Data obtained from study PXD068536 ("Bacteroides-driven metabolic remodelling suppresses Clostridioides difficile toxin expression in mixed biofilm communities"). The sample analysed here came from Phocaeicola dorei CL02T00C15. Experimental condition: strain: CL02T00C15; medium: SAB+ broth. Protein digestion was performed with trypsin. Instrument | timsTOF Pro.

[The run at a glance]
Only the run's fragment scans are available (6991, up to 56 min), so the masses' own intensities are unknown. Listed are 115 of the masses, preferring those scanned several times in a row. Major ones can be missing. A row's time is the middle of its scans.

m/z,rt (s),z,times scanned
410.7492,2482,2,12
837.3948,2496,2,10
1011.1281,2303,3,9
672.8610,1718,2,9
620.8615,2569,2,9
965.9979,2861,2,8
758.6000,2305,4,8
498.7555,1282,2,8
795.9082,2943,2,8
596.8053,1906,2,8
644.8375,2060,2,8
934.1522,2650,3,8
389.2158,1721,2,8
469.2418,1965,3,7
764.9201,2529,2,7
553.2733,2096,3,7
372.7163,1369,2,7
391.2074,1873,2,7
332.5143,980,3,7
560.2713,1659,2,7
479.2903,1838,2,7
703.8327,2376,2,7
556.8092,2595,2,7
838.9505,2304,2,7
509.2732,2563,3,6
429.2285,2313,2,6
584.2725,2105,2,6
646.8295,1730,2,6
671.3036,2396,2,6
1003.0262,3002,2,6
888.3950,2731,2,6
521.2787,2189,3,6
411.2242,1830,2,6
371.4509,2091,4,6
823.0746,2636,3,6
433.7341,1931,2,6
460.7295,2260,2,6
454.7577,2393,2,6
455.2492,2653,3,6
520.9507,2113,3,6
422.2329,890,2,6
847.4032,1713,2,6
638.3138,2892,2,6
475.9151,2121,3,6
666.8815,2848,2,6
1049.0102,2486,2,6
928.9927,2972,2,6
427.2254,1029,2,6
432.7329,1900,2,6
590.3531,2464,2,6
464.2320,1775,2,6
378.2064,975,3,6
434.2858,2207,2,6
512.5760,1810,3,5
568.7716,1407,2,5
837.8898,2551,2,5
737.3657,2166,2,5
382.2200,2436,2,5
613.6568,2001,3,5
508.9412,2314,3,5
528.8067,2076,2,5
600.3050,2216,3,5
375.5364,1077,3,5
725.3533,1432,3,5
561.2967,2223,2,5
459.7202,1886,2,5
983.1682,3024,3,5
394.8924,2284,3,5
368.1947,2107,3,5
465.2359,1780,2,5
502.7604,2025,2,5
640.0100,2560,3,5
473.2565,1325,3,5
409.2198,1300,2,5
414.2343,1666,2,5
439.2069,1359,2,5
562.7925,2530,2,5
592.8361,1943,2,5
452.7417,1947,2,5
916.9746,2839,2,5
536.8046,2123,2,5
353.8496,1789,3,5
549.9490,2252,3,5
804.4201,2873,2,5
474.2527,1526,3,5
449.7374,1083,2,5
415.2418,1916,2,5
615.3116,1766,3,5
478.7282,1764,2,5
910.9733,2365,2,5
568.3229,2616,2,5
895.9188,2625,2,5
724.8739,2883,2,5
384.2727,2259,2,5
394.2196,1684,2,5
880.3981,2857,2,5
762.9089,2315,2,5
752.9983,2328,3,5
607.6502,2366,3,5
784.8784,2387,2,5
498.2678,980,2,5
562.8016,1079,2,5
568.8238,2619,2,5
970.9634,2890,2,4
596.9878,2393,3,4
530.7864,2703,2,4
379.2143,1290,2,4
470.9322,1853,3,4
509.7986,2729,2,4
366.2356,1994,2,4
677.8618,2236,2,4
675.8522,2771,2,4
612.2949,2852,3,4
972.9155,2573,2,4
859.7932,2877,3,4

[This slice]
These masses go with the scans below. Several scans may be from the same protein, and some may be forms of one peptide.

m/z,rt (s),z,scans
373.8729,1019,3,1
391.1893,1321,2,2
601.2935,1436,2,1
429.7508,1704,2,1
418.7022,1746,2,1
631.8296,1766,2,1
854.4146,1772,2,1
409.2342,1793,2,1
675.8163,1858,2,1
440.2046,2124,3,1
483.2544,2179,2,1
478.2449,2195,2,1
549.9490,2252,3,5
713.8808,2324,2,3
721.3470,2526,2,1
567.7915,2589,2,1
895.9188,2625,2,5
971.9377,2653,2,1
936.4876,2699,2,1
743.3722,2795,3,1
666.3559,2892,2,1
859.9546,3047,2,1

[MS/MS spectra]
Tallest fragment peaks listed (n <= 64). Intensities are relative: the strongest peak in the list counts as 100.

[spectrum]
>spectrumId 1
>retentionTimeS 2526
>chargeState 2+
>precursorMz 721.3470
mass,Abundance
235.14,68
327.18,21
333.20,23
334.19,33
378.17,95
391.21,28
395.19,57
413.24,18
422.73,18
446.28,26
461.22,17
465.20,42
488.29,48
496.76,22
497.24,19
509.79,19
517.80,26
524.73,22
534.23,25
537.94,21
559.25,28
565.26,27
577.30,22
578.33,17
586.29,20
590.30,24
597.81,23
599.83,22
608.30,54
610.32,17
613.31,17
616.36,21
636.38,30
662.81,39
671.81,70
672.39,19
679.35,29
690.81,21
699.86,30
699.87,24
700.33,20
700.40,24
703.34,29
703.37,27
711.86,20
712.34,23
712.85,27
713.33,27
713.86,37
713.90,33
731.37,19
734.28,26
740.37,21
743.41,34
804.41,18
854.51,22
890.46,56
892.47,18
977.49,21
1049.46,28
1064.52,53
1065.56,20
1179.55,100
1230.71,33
Proposed peptide: VYDSSSDELIWK - confident
Protein: RagB/SusD family nutrient uptake outer membrane protein (F2Z07_07120, A0A6L3J5M7)
Fragment assignments: 333.20 is y2; 446.28 is y3; 890.46 is y7; 977.49 is y8; 1064.52 is y9; 1179.55 is y10; 671.81 is y11^2+; 378.17 is b3; 465.20 is b4; 662.81 is y11-H2O^2+; 235.14 is a2; 712.34 is prec-H2O^2+; 712.85 is prec-H2O^2+ isotope

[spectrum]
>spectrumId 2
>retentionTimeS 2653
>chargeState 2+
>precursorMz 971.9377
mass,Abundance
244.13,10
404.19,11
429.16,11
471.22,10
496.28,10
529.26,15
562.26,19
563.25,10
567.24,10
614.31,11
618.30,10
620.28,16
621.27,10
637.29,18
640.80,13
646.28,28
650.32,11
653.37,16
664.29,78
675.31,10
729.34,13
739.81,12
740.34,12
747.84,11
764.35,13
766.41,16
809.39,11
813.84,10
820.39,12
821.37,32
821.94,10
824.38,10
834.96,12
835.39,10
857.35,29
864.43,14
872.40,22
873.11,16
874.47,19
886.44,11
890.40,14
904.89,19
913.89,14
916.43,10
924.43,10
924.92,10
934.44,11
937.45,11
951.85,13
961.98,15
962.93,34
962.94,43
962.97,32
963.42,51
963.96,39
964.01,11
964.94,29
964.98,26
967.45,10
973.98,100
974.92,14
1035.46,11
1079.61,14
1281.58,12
Proposed peptide: SDVFGGTPFGGEATQGMER - fairly confident
Protein: SusD family outer membrane lipoprotein NanU (nanU, A0A6L3IRP0)
Fragment assignments: 620.28 is y5; 1035.46 is y10; 747.84 is y15^2+; 821.37 is y16^2+; 563.25 is b6; 664.29 is b7; 646.28 is b7-H2O; 890.40 is b9-H2O; 962.93 is prec-H2O^2+; 963.42 is prec-NH3^2+

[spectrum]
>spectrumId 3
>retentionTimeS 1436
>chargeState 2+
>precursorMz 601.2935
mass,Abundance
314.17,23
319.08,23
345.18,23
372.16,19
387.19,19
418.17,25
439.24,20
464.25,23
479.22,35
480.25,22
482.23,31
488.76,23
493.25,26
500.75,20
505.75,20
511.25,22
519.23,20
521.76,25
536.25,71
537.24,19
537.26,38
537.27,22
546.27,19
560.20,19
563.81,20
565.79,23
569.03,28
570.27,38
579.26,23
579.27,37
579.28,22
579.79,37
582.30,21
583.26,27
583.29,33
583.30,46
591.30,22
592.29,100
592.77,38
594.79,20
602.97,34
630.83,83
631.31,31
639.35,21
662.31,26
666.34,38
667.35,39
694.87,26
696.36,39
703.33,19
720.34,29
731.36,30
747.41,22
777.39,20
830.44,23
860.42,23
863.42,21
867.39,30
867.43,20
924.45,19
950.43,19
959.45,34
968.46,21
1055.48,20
Proposed peptide: TYRDPSFTSK - confident
Protein: RagB/SusD family nutrient uptake outer membrane protein (F2Z07_07120, A0A6L3J5M7)
Fragment assignments: 666.34 is y6; 536.25 is b4; 720.34 is b6; 867.39 is b7; 968.46 is b8; 1055.48 is b9; 464.25 is y4-H2O; 950.43 is b8-H2O; 519.23 is b9-H2O^2+; 592.29 is prec-H2O^2+; 592.77 is prec-NH3^2+

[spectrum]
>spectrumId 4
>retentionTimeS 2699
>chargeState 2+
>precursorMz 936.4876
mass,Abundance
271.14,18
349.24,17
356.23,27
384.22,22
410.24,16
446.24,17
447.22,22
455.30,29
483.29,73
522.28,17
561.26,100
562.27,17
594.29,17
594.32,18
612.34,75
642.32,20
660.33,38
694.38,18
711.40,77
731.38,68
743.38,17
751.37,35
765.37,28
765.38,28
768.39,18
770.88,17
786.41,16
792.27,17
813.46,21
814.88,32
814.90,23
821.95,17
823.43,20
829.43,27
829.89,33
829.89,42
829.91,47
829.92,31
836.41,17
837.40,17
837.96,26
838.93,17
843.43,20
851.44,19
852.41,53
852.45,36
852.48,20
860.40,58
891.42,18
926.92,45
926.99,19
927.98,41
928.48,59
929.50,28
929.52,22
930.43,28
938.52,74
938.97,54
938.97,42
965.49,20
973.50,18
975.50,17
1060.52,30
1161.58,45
Proposed peptide: LGVNVEVTSLEAVNDANK - confident
Protein: Uncharacterized protein (FSA04_01995, A0A1Y4PU29)
Fragment assignments: 447.22 is y4; 561.26 is y5; 660.33 is y6; 731.38 is y7; 860.40 is y8; 973.50 is y9; 1060.52 is y10; 1161.58 is y11; 851.44 is y16^2+; 384.22 is b4; 483.29 is b5; 612.34 is b6; 711.40 is b7; 642.32 is y6-H2O; 594.32 is b6-H2O; 694.38 is b7-NH3; 356.23 is a4; 927.98 is prec-NH3^2+; 271.14 is int. GVN; 928.48 is prec-NH3^2+ isotope

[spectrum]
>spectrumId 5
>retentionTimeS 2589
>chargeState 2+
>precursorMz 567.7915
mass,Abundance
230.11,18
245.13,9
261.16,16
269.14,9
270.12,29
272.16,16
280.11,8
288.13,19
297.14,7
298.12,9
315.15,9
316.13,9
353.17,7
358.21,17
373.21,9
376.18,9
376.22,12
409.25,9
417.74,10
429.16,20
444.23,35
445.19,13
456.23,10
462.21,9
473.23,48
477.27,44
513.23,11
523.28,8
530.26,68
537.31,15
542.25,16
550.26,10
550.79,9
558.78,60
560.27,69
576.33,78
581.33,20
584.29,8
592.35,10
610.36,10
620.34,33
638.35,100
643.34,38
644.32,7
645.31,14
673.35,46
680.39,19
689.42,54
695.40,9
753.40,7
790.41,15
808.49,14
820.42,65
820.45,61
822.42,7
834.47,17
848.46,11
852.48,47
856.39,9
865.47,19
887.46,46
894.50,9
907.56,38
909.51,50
Proposed peptide: QWFLSPDNK - fairly confident
Protein: RagB/SusD family nutrient uptake outer membrane protein (F2Z07_07120, A0A6L3J5M7)
Fragment assignments: 261.16 is y2; 376.18 is y3; 473.23 is y4; 560.27 is y5; 673.35 is y6; 820.42 is y7; 315.15 is b2; 462.21 is b3; 542.25 is y5-H2O; 297.14 is b2-H2O; 298.12 is b2-NH3; 445.19 is b3-NH3; 644.32 is b5-H2O; 645.31 is b5-NH3; 856.39 is b7-H2O; 558.78 is prec-H2O^2+
Probable co-eluting peptide: EWMLVTAGTK [z=2] - 316.13 is b2; 477.27 is y5; 576.33 is y6; 689.42 is y7; 820.45 is y8

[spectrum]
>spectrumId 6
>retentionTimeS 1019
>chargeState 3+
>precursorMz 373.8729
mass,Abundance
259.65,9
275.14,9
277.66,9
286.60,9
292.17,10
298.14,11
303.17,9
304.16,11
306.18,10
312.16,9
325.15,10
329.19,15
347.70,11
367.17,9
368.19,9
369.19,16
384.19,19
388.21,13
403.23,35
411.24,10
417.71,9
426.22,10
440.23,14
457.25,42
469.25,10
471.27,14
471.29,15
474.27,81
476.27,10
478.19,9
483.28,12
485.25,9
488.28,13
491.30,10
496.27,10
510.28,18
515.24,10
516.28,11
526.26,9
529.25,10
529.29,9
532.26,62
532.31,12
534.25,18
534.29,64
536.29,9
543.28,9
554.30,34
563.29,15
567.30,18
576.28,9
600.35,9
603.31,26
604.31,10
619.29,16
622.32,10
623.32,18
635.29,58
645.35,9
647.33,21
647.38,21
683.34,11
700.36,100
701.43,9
Proposed peptide: KYKPEAVER - fairly confident
Protein: Nitroreductase (CE91St7_09340, A0A0K2HGW7)
Fragment assignments: 304.16 is y2; 403.23 is y3; 474.27 is y4; 603.31 is y5; 700.36 is y6; 496.27 is y8^2+; 292.17 is b2; 457.25 is y4-NH3; 683.34 is y6-NH3; 275.14 is b2-NH3; 298.14 is int. PEA

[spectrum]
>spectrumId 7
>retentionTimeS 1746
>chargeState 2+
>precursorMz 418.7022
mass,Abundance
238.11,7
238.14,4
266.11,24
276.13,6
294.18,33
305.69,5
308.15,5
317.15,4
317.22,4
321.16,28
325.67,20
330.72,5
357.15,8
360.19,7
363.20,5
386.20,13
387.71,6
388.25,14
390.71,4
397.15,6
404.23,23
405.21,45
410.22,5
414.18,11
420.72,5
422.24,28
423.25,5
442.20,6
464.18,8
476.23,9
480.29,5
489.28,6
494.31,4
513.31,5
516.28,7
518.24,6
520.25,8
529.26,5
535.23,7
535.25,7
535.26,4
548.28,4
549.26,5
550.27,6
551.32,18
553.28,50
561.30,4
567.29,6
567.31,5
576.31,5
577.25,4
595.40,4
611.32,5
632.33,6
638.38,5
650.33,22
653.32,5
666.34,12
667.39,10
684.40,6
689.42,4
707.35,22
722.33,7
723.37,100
Proposed peptide: EGPMQFK - confident
Protein: Uncharacterized protein (FSA04_01995, A0A1Y4PU29)
Fragment assignments: 294.18 is y2; 422.24 is y3; 553.28 is y4; 650.33 is y5; 325.67 is y5^2+; 707.35 is y6; 404.23 is y3-H2O; 405.21 is y3-NH3; 317.15 is y5-NH3^2+; 266.11 is b3-H2O; 397.15 is b4-H2O; 414.18 is int. GPMQ

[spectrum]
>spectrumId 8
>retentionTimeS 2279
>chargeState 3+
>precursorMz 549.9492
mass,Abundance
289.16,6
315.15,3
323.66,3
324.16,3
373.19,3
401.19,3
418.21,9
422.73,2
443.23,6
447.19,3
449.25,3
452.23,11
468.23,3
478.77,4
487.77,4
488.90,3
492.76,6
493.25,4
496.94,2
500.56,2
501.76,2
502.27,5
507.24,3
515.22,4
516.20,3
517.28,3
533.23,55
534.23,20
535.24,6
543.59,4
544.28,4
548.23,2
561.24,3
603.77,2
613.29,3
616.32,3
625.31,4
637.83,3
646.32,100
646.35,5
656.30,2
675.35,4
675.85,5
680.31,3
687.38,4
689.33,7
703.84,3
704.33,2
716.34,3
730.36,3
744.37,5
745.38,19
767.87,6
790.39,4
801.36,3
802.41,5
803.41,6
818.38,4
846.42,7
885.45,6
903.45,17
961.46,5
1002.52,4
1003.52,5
Proposed peptide: SLNFIEQAVENDLR - tentative
Protein: Glutamine--tRNA ligase (FSA04_07415, A0A5C6KRP1), if the peptide is right
Fragment assignments: 517.28 is y4; 646.32 is y5; 323.66 is y5^2+; 745.38 is y6; 903.45 is b8; 1002.52 is b9; 315.15 is y5-NH3^2+; 885.45 is b8-H2O; 544.28 is prec-NH3^3+

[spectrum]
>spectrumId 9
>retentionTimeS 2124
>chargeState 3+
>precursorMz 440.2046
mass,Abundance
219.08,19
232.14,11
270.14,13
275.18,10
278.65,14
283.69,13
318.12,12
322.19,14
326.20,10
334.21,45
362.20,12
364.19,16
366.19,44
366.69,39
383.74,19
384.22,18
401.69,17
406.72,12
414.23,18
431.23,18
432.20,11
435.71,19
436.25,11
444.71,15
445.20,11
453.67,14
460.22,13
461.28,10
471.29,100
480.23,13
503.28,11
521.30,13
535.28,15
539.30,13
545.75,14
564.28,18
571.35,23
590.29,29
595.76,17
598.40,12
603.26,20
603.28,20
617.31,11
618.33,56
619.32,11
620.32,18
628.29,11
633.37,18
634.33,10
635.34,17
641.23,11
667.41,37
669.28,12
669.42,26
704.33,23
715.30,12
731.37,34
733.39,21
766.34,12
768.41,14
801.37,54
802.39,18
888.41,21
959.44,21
Proposed peptide: IDMASPNMHFR - fairly confident
Protein: Glutamine--tRNA ligase (FSA04_07415, A0A5C6KRP1)
Fragment assignments: 322.19 is y2; 590.29 is y4; 704.33 is y5; 888.41 is y7; 444.71 is y7^2+; 959.44 is y8; 480.23 is y8^2+; 545.75 is y9^2+; 603.26 is y10^2+; 435.71 is y7-H2O^2+

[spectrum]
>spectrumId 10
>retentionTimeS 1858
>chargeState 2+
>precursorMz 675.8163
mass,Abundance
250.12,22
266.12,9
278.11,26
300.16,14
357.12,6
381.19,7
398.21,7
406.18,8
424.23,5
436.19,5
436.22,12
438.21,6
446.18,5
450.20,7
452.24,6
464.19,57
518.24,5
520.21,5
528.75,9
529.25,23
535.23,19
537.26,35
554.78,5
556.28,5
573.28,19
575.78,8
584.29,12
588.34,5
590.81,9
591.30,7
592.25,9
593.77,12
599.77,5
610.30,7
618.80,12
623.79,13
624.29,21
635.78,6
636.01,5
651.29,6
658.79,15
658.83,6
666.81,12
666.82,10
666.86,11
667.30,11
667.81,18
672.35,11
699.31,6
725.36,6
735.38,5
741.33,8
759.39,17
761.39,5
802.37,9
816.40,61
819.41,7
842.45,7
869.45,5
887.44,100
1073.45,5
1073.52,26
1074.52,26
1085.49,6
Proposed peptide: NYWAGSVHSAMK - confident
Protein: Uncharacterized protein (FSA04_01995, A0A1Y4PU29)
Fragment assignments: 436.22 is y4; 573.28 is y5; 672.35 is y6; 759.39 is y7; 816.40 is y8; 887.44 is y9; 1073.52 is y10; 537.26 is y10^2+; 618.80 is y11^2+; 278.11 is b2; 464.19 is b3; 535.23 is b4; 592.25 is b5; 528.75 is y10-NH3^2+; 446.18 is b3-H2O; 250.12 is a2; 436.19 is a3; 666.81 is prec-H2O^2+; 667.30 is prec-NH3^2+; 381.19 is int. GSVH; 1074.52 is y10 isotope

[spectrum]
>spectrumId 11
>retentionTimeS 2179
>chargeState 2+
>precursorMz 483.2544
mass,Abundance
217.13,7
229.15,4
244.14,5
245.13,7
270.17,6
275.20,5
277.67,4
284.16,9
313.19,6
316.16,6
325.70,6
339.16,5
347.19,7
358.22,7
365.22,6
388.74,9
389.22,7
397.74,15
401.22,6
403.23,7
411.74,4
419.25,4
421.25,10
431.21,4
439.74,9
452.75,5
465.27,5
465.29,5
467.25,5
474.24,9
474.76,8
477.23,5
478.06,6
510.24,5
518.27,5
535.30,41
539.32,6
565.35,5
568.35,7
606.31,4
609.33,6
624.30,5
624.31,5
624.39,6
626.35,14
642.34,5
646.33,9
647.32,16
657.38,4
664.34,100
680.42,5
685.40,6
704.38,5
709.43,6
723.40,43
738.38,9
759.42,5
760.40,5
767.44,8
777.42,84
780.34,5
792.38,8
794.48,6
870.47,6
Proposed peptide: STLENFVR - confident
Protein: RagB/SusD family nutrient uptake outer membrane protein (F2Z07_07120, A0A6L3J5M7)
Fragment assignments: 421.25 is y3; 535.30 is y4; 664.34 is y5; 777.42 is y6; 389.22 is y6^2+; 439.74 is y7^2+; 431.21 is b4; 518.27 is y4-NH3; 646.33 is y5-H2O; 759.42 is y6-H2O; 760.40 is y6-NH3; 284.16 is b3-H2O

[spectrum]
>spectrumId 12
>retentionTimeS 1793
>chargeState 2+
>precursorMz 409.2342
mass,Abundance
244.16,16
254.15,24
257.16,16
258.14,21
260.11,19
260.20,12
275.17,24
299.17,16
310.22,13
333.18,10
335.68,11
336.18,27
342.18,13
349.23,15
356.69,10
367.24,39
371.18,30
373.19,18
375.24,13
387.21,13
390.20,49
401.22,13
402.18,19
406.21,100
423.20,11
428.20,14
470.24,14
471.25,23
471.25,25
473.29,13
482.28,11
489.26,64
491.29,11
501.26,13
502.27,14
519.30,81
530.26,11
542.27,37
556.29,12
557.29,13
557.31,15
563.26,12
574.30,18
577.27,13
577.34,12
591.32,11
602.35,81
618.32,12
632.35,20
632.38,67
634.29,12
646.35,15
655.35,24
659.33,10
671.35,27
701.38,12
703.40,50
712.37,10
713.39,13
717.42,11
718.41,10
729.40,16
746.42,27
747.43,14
Proposed peptide: ANLLMQK - confident
Protein: RagB/SusD family nutrient uptake outer membrane protein (F2Z07_07120, A0A6L3J5M7)
Fragment assignments: 275.17 is y2; 406.21 is y3; 519.30 is y4; 632.38 is y5; 746.42 is y6; 299.17 is b3; 671.35 is b6; 257.16 is y2-H2O; 258.14 is y2-NH3; 502.27 is y4-NH3; 729.40 is y6-NH3; 373.19 is int. LMQ

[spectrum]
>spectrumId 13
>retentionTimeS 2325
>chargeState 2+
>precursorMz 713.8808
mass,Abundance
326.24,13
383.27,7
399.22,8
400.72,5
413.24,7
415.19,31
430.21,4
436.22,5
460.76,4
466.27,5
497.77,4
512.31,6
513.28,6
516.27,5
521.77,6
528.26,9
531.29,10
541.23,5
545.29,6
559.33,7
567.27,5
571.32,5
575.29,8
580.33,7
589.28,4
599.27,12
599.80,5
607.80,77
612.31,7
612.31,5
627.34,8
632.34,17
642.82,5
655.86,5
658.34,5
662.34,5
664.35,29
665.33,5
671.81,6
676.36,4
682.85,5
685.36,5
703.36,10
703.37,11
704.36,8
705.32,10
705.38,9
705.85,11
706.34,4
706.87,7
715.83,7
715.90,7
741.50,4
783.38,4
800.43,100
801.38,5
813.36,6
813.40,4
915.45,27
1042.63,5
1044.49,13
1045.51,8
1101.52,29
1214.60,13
Proposed peptide: VLLGEDPATEINR - confident
Protein: SusD family outer membrane lipoprotein NanU (nanU, A0A6L3IRP0)
Fragment assignments: 531.29 is y4; 632.34 is y5; 703.37 is y6; 800.43 is y7; 400.72 is y7^2+; 915.45 is y8; 1044.49 is y9; 1101.52 is y10; 1214.60 is y11; 607.80 is y11^2+; 664.35 is y12^2+; 326.24 is b3; 383.27 is b4; 512.31 is b5; 627.34 is b6; 513.28 is y4-H2O; 685.36 is y6-H2O; 705.38 is prec-NH3^2+; 413.24 is int. LLGE; 415.19 is int. LGED

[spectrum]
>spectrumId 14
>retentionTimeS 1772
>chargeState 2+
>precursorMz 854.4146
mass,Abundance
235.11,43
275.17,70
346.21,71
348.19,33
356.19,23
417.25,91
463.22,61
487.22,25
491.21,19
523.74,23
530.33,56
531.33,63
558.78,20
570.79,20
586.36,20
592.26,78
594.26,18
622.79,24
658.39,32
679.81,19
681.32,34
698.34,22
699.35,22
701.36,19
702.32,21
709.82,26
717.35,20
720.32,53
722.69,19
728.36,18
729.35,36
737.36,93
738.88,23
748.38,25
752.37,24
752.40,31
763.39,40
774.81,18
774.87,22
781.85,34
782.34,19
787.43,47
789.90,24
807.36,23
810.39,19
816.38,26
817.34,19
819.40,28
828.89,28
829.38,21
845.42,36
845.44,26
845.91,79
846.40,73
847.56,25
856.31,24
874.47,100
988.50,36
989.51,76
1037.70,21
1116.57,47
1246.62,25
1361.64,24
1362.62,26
Proposed peptide: AYIDEQNSEQIAAQK - confident
Protein: Glutamine--tRNA ligase (FSA04_07415, A0A5C6KRP1)
Fragment assignments: 275.17 is y2; 346.21 is y3; 417.25 is y4; 530.33 is y5; 658.39 is y6; 787.43 is y7; 874.47 is y8; 988.50 is y9; 1116.57 is y10; 558.78 is y10^2+; 737.36 is y13^2+; 235.11 is b2; 348.19 is b3; 463.22 is b4; 592.26 is b5; 720.32 is b6; 1362.62 is b12; 728.36 is y13-H2O^2+; 810.39 is y14-NH3^2+; 702.32 is b6-H2O; 817.34 is b7-NH3; 845.42 is prec-H2O^2+; 845.91 is prec-NH3^2+

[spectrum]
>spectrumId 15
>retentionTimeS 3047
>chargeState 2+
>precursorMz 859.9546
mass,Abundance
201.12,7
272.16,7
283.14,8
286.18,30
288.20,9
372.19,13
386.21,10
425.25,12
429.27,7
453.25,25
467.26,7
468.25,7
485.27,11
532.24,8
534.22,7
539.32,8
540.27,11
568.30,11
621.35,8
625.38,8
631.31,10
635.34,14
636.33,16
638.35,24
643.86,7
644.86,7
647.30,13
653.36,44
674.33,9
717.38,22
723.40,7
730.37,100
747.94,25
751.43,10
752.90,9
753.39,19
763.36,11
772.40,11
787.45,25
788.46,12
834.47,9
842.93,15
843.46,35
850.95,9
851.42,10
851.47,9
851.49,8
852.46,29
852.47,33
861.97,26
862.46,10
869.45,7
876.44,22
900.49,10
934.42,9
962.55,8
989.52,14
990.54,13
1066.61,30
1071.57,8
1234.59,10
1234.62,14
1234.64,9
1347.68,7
Proposed peptide: VNSALYDLIPETDIR - confident
Protein: RagB/SusD family nutrient uptake outer membrane protein (F2Z07_07120, A0A6L3J5M7)
Fragment assignments: 288.20 is y2; 730.37 is y6; 843.46 is y7; 1071.57 is y9; 1234.64 is y10; 753.39 is y13^2+; 372.19 is b4; 485.27 is b5; 763.36 is b7; 876.44 is b8; 989.52 is b9; 386.21 is y3-NH3; 283.14 is b3-H2O; 467.26 is b5-H2O; 468.25 is b5-NH3; 631.31 is b6-NH3; 850.95 is prec-H2O^2+

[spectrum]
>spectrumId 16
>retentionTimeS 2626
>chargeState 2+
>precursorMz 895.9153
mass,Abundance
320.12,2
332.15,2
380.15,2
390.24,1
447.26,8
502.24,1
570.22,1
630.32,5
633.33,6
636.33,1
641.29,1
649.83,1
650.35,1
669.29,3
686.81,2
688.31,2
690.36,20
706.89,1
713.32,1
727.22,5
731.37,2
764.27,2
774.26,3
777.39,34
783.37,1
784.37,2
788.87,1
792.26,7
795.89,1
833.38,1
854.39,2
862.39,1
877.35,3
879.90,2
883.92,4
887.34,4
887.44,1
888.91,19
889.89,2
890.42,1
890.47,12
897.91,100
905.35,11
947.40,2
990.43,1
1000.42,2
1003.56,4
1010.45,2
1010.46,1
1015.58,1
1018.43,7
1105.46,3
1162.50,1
Proposed peptide: FGDSYVLDYTPAESAR - fairly confident
Protein: SusD family outer membrane lipoprotein NanU (nanU, A0A6L3IRP0)
Fragment assignments: 630.32 is y6; 731.37 is y7; 320.12 is b3; 570.22 is b5; 669.29 is b6; 641.29 is a6

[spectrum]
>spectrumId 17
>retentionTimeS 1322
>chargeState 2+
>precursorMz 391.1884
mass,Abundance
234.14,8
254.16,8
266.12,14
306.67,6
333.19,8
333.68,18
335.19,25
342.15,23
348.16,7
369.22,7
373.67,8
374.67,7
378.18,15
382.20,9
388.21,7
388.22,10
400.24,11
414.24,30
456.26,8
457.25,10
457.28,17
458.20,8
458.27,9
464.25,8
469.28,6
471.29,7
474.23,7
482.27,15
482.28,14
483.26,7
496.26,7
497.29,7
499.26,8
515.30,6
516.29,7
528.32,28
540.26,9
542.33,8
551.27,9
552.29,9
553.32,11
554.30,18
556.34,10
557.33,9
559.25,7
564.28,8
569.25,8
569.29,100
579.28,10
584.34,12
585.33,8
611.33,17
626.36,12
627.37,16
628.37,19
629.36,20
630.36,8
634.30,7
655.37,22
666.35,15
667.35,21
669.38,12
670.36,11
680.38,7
Proposed peptide: DPSFTSK - confident
Protein: RagB/SusD family nutrient uptake outer membrane protein (F2Z07_07120, A0A6L3J5M7)
Fragment assignments: 234.14 is y2; 335.19 is y3; 482.27 is y4; 569.29 is y5; 666.35 is y6; 333.68 is y6^2+; 464.25 is y4-H2O; 551.27 is y5-H2O

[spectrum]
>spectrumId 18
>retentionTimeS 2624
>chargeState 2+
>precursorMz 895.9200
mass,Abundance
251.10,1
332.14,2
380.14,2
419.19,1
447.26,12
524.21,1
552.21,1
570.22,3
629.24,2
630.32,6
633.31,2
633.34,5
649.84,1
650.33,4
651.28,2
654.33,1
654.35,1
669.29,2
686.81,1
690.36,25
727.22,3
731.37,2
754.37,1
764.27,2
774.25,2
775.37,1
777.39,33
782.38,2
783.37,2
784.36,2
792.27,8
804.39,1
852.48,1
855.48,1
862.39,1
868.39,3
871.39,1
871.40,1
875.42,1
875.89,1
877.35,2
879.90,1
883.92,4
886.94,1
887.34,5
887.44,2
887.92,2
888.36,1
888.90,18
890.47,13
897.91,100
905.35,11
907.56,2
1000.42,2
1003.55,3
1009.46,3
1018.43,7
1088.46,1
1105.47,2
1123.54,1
Same precursor as scan 16 and at about the same time. The peaks in common include scan 16's b5, b6, y6 and y7.
Proposed peptide: FGDSYVLDYTPAESAR - fairly confident
Protein: SusD family outer membrane lipoprotein NanU (nanU, A0A6L3IRP0)
Fragment assignments: 630.32 is y6; 731.37 is y7; 1009.46 is y9; 570.22 is b5; 669.29 is b6; 782.38 is b7; 552.21 is b5-H2O; 651.28 is b6-H2O

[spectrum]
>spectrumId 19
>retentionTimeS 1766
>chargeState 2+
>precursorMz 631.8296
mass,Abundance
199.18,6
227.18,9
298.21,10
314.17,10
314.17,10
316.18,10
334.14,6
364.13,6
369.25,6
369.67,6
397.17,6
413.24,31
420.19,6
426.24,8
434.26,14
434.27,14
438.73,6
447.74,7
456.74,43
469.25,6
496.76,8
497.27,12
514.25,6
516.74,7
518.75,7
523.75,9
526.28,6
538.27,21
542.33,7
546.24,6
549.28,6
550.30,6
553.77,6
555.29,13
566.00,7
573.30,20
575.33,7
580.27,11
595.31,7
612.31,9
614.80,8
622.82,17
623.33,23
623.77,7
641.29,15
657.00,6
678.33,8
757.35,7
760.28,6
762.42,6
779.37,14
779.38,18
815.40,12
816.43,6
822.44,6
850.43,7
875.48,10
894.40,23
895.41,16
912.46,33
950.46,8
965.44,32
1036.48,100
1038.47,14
Proposed peptide: LIAADTEDSSLK - confident
Protein: RagB/SusD family nutrient uptake outer membrane protein (F2Z07_07120, A0A6L3J5M7)
Fragment assignments: 434.26 is y4; 549.28 is y5; 678.33 is y6; 779.38 is y7; 894.40 is y8; 965.44 is y9; 1036.48 is y10; 518.75 is y10^2+; 227.18 is b2; 298.21 is b3; 369.25 is b4; 199.18 is a2; 622.82 is prec-H2O^2+

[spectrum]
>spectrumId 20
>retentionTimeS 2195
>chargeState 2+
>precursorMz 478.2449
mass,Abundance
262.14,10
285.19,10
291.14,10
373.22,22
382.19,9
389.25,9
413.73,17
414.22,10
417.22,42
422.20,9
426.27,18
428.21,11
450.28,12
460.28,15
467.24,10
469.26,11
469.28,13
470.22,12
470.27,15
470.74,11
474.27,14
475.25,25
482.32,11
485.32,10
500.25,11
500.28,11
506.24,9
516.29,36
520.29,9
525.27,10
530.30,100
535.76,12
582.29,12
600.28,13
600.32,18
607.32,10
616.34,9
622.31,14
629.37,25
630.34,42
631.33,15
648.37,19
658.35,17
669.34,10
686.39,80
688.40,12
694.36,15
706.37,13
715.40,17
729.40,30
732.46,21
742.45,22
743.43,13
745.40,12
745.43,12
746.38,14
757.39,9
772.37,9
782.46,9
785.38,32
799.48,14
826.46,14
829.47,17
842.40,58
Proposed peptide: IGYFNVDK - fairly confident
Protein: Glutamine--tRNA ligase (FSA04_07415, A0A5C6KRP1)
Fragment assignments: 262.14 is y2; 475.25 is y4; 622.31 is y5; 785.38 is y6; 842.40 is y7; 694.36 is b6

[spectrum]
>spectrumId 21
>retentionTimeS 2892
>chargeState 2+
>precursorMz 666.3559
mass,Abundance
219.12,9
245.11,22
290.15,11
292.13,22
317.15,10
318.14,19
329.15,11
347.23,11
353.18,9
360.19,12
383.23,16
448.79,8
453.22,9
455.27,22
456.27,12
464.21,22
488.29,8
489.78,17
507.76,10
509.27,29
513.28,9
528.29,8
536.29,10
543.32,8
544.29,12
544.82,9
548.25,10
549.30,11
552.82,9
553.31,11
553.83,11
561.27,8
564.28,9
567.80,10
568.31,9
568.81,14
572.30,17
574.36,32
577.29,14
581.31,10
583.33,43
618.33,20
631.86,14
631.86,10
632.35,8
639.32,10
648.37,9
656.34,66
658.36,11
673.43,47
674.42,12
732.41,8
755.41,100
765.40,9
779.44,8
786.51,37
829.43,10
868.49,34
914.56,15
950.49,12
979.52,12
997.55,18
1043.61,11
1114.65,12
Proposed peptide: ATYQIVFFNTK - fairly confident
Protein: Uncharacterized protein (FSA04_01995, A0A1Y4PU29)
Fragment assignments: 509.27 is y4; 656.34 is y5; 755.41 is y6; 868.49 is y7; 464.21 is b4; 577.29 is b5; 639.32 is y5-NH3; 979.52 is y8-NH3; 489.78 is y8-H2O^2+; 318.14 is b3-H2O; 658.36 is b6-H2O; 488.29 is int. QIVF
Probable co-eluting peptide: AFAEQLVNLTVK [z=2] - 290.15 is b3; 347.23 is y3; 574.36 is y5; 673.43 is y6; 786.51 is y7; 914.56 is y8; 1043.61 is y9; 1114.65 is y10

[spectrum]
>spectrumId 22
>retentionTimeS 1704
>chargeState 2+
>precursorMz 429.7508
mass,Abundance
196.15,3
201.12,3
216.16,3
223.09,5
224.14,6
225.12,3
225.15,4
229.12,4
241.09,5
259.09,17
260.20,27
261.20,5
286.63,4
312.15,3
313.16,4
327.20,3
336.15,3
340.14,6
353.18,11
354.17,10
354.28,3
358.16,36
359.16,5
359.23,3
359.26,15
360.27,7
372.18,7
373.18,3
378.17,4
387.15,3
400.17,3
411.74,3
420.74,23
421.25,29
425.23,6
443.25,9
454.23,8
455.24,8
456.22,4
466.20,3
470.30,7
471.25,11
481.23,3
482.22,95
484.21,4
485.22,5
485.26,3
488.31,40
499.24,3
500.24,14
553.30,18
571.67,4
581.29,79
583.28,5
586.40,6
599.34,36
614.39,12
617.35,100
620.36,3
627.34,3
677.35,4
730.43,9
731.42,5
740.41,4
Proposed peptide: QIEEVIK - confident
Protein: Uncharacterized protein (FSA04_01995, A0A1Y4PU29)
Fragment assignments: 260.20 is y2; 359.26 is y3; 488.31 is y4; 617.35 is y5; 730.43 is y6; 500.24 is b4; 470.30 is y4-H2O; 599.34 is y5-H2O; 224.14 is b2-H2O; 225.12 is b2-NH3; 353.18 is b3-H2O; 354.17 is b3-NH3; 482.22 is b4-H2O; 581.29 is b5-H2O; 420.74 is prec-H2O^2+; 201.12 is int. EV-CO; 229.12 is int. EV; 259.09 is int. EE; 358.16 is int. EEV; 471.25 is int. IEEV

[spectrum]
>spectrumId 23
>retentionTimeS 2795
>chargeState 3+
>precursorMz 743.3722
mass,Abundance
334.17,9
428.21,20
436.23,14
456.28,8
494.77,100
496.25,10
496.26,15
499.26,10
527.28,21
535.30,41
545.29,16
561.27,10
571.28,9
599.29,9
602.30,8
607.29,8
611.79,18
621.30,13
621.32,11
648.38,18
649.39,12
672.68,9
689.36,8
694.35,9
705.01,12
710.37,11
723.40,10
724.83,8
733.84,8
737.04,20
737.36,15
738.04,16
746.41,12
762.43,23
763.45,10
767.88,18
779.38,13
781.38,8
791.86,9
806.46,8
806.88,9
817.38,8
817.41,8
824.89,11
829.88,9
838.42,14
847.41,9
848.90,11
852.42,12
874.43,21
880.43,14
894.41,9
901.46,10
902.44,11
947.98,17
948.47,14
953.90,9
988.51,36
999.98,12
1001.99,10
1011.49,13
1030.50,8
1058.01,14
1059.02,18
Proposed peptide: IGYFNVDKDSTPENLVFNR - confident
Protein: a variant or close relative of Glutamine--tRNA ligase (FSA04_07415, A0A5C6KRP1)
Fragment assignments: 436.23 is y3; 535.30 is y4; 648.38 is y5; 762.43 is y6; 988.51 is y8; 494.77 is y8^2+; 545.29 is y9^2+; 710.37 is y12^2+; 767.88 is y13^2+; 817.41 is y14^2+; 874.43 is y15^2+; 947.98 is y16^2+; 1058.01 is y18^2+; 334.17 is b3; 694.35 is b6; 733.84 is b13^2+; 847.41 is b15^2+; 561.27 is b10-H2O^2+; 611.79 is b11-H2O^2+; 724.83 is b13-H2O^2+; 737.36 is prec-H2O^3+

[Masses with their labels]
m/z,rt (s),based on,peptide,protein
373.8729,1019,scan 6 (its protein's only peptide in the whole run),KYKPEAVER,Nitroreductase (A0A0K2HGW7) (rests on one peptide)
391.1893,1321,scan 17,DPSFTSK,RagB/SusD family nutrient uptake outer membrane protein (A0A6L3J5M7)
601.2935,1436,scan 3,TYRDPSFTSK,RagB/SusD family nutrient uptake outer membrane protein (A0A6L3J5M7)
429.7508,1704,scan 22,QIEEVIK,Uncharacterized protein (A0A1Y4PU29)
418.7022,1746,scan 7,EGPMQFK,Uncharacterized protein (A0A1Y4PU29)
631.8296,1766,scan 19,LIAADTEDSSLK,RagB/SusD family nutrient uptake outer membrane protein (A0A6L3J5M7)
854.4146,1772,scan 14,AYIDEQNSEQIAAQK,Glutamine--tRNA ligase (A0A5C6KRP1)
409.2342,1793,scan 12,ANLLMQK,RagB/SusD family nutrient uptake outer membrane protein (A0A6L3J5M7)
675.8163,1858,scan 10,NYWAGSVHSAMK,Uncharacterized protein (A0A1Y4PU29)
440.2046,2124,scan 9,IDMASPNMHFR,Glutamine--tRNA ligase (A0A5C6KRP1)
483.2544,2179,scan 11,STLENFVR,RagB/SusD family nutrient uptake outer membrane protein (A0A6L3J5M7)
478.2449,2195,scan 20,IGYFNVDK,Glutamine--tRNA ligase (A0A5C6KRP1)
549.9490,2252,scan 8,SLNFIEQAVENDLR (uncertain),"Glutamine--tRNA ligase (A0A5C6KRP1), if the peptide is right"
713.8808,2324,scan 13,VLLGEDPATEINR,nanU
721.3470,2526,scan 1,VYDSSSDELIWK,RagB/SusD family nutrient uptake outer membrane protein (A0A6L3J5M7)
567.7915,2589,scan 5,QWFLSPDNK,RagB/SusD family nutrient uptake outer membrane protein (A0A6L3J5M7)
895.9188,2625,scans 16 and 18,FGDSYVLDYTPAESAR,nanU
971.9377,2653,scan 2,SDVFGGTPFGGEATQGMER,nanU
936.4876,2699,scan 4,LGVNVEVTSLEAVNDANK,Uncharacterized protein (A0A1Y4PU29)
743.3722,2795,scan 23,IGYFNVDKDSTPENLVFNR,a variant or close relative of Glutamine--tRNA ligase (A0A5C6KRP1)
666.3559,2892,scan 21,ATYQIVFFNTK,Uncharacterized protein (A0A1Y4PU29)
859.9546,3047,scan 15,VNSALYDLIPETDIR,RagB/SusD family nutrient uptake outer membrane protein (A0A6L3J5M7)

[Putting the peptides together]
- Scans 1, 3, 5, 11, 12, 15, 17 and 19: 8 peptides of RagB/SusD family nutrient uptake outer membrane protein (F2Z07_07120, A0A6L3J5M7). These scans cover residues 111-122, 137-148, 244-250, 329-343, 345-353 and 424-441 of its 528 residues.
- Scans 2, 13, 16 and 18: 3 peptides of SusD family outer membrane lipoprotein NanU (nanU, A0A6L3IRP0). These scans cover residues 69-87, 400-412 and 463-478 of its 500 residues.
- Scans 4, 7, 10, 21 and 22: 5 peptides of Uncharacterized protein (FSA04_01995, A0A1Y4PU29). These scans cover residues 47-53, 76-93, 113-119, 146-156 and 177-188 of its 191 residues.
- Scans 9, 14, 20 and 23: 4 peptides of Glutamine--tRNA ligase (FSA04_07415, A0A5C6KRP1) or of its close relatives. Scan 8 may belong here too.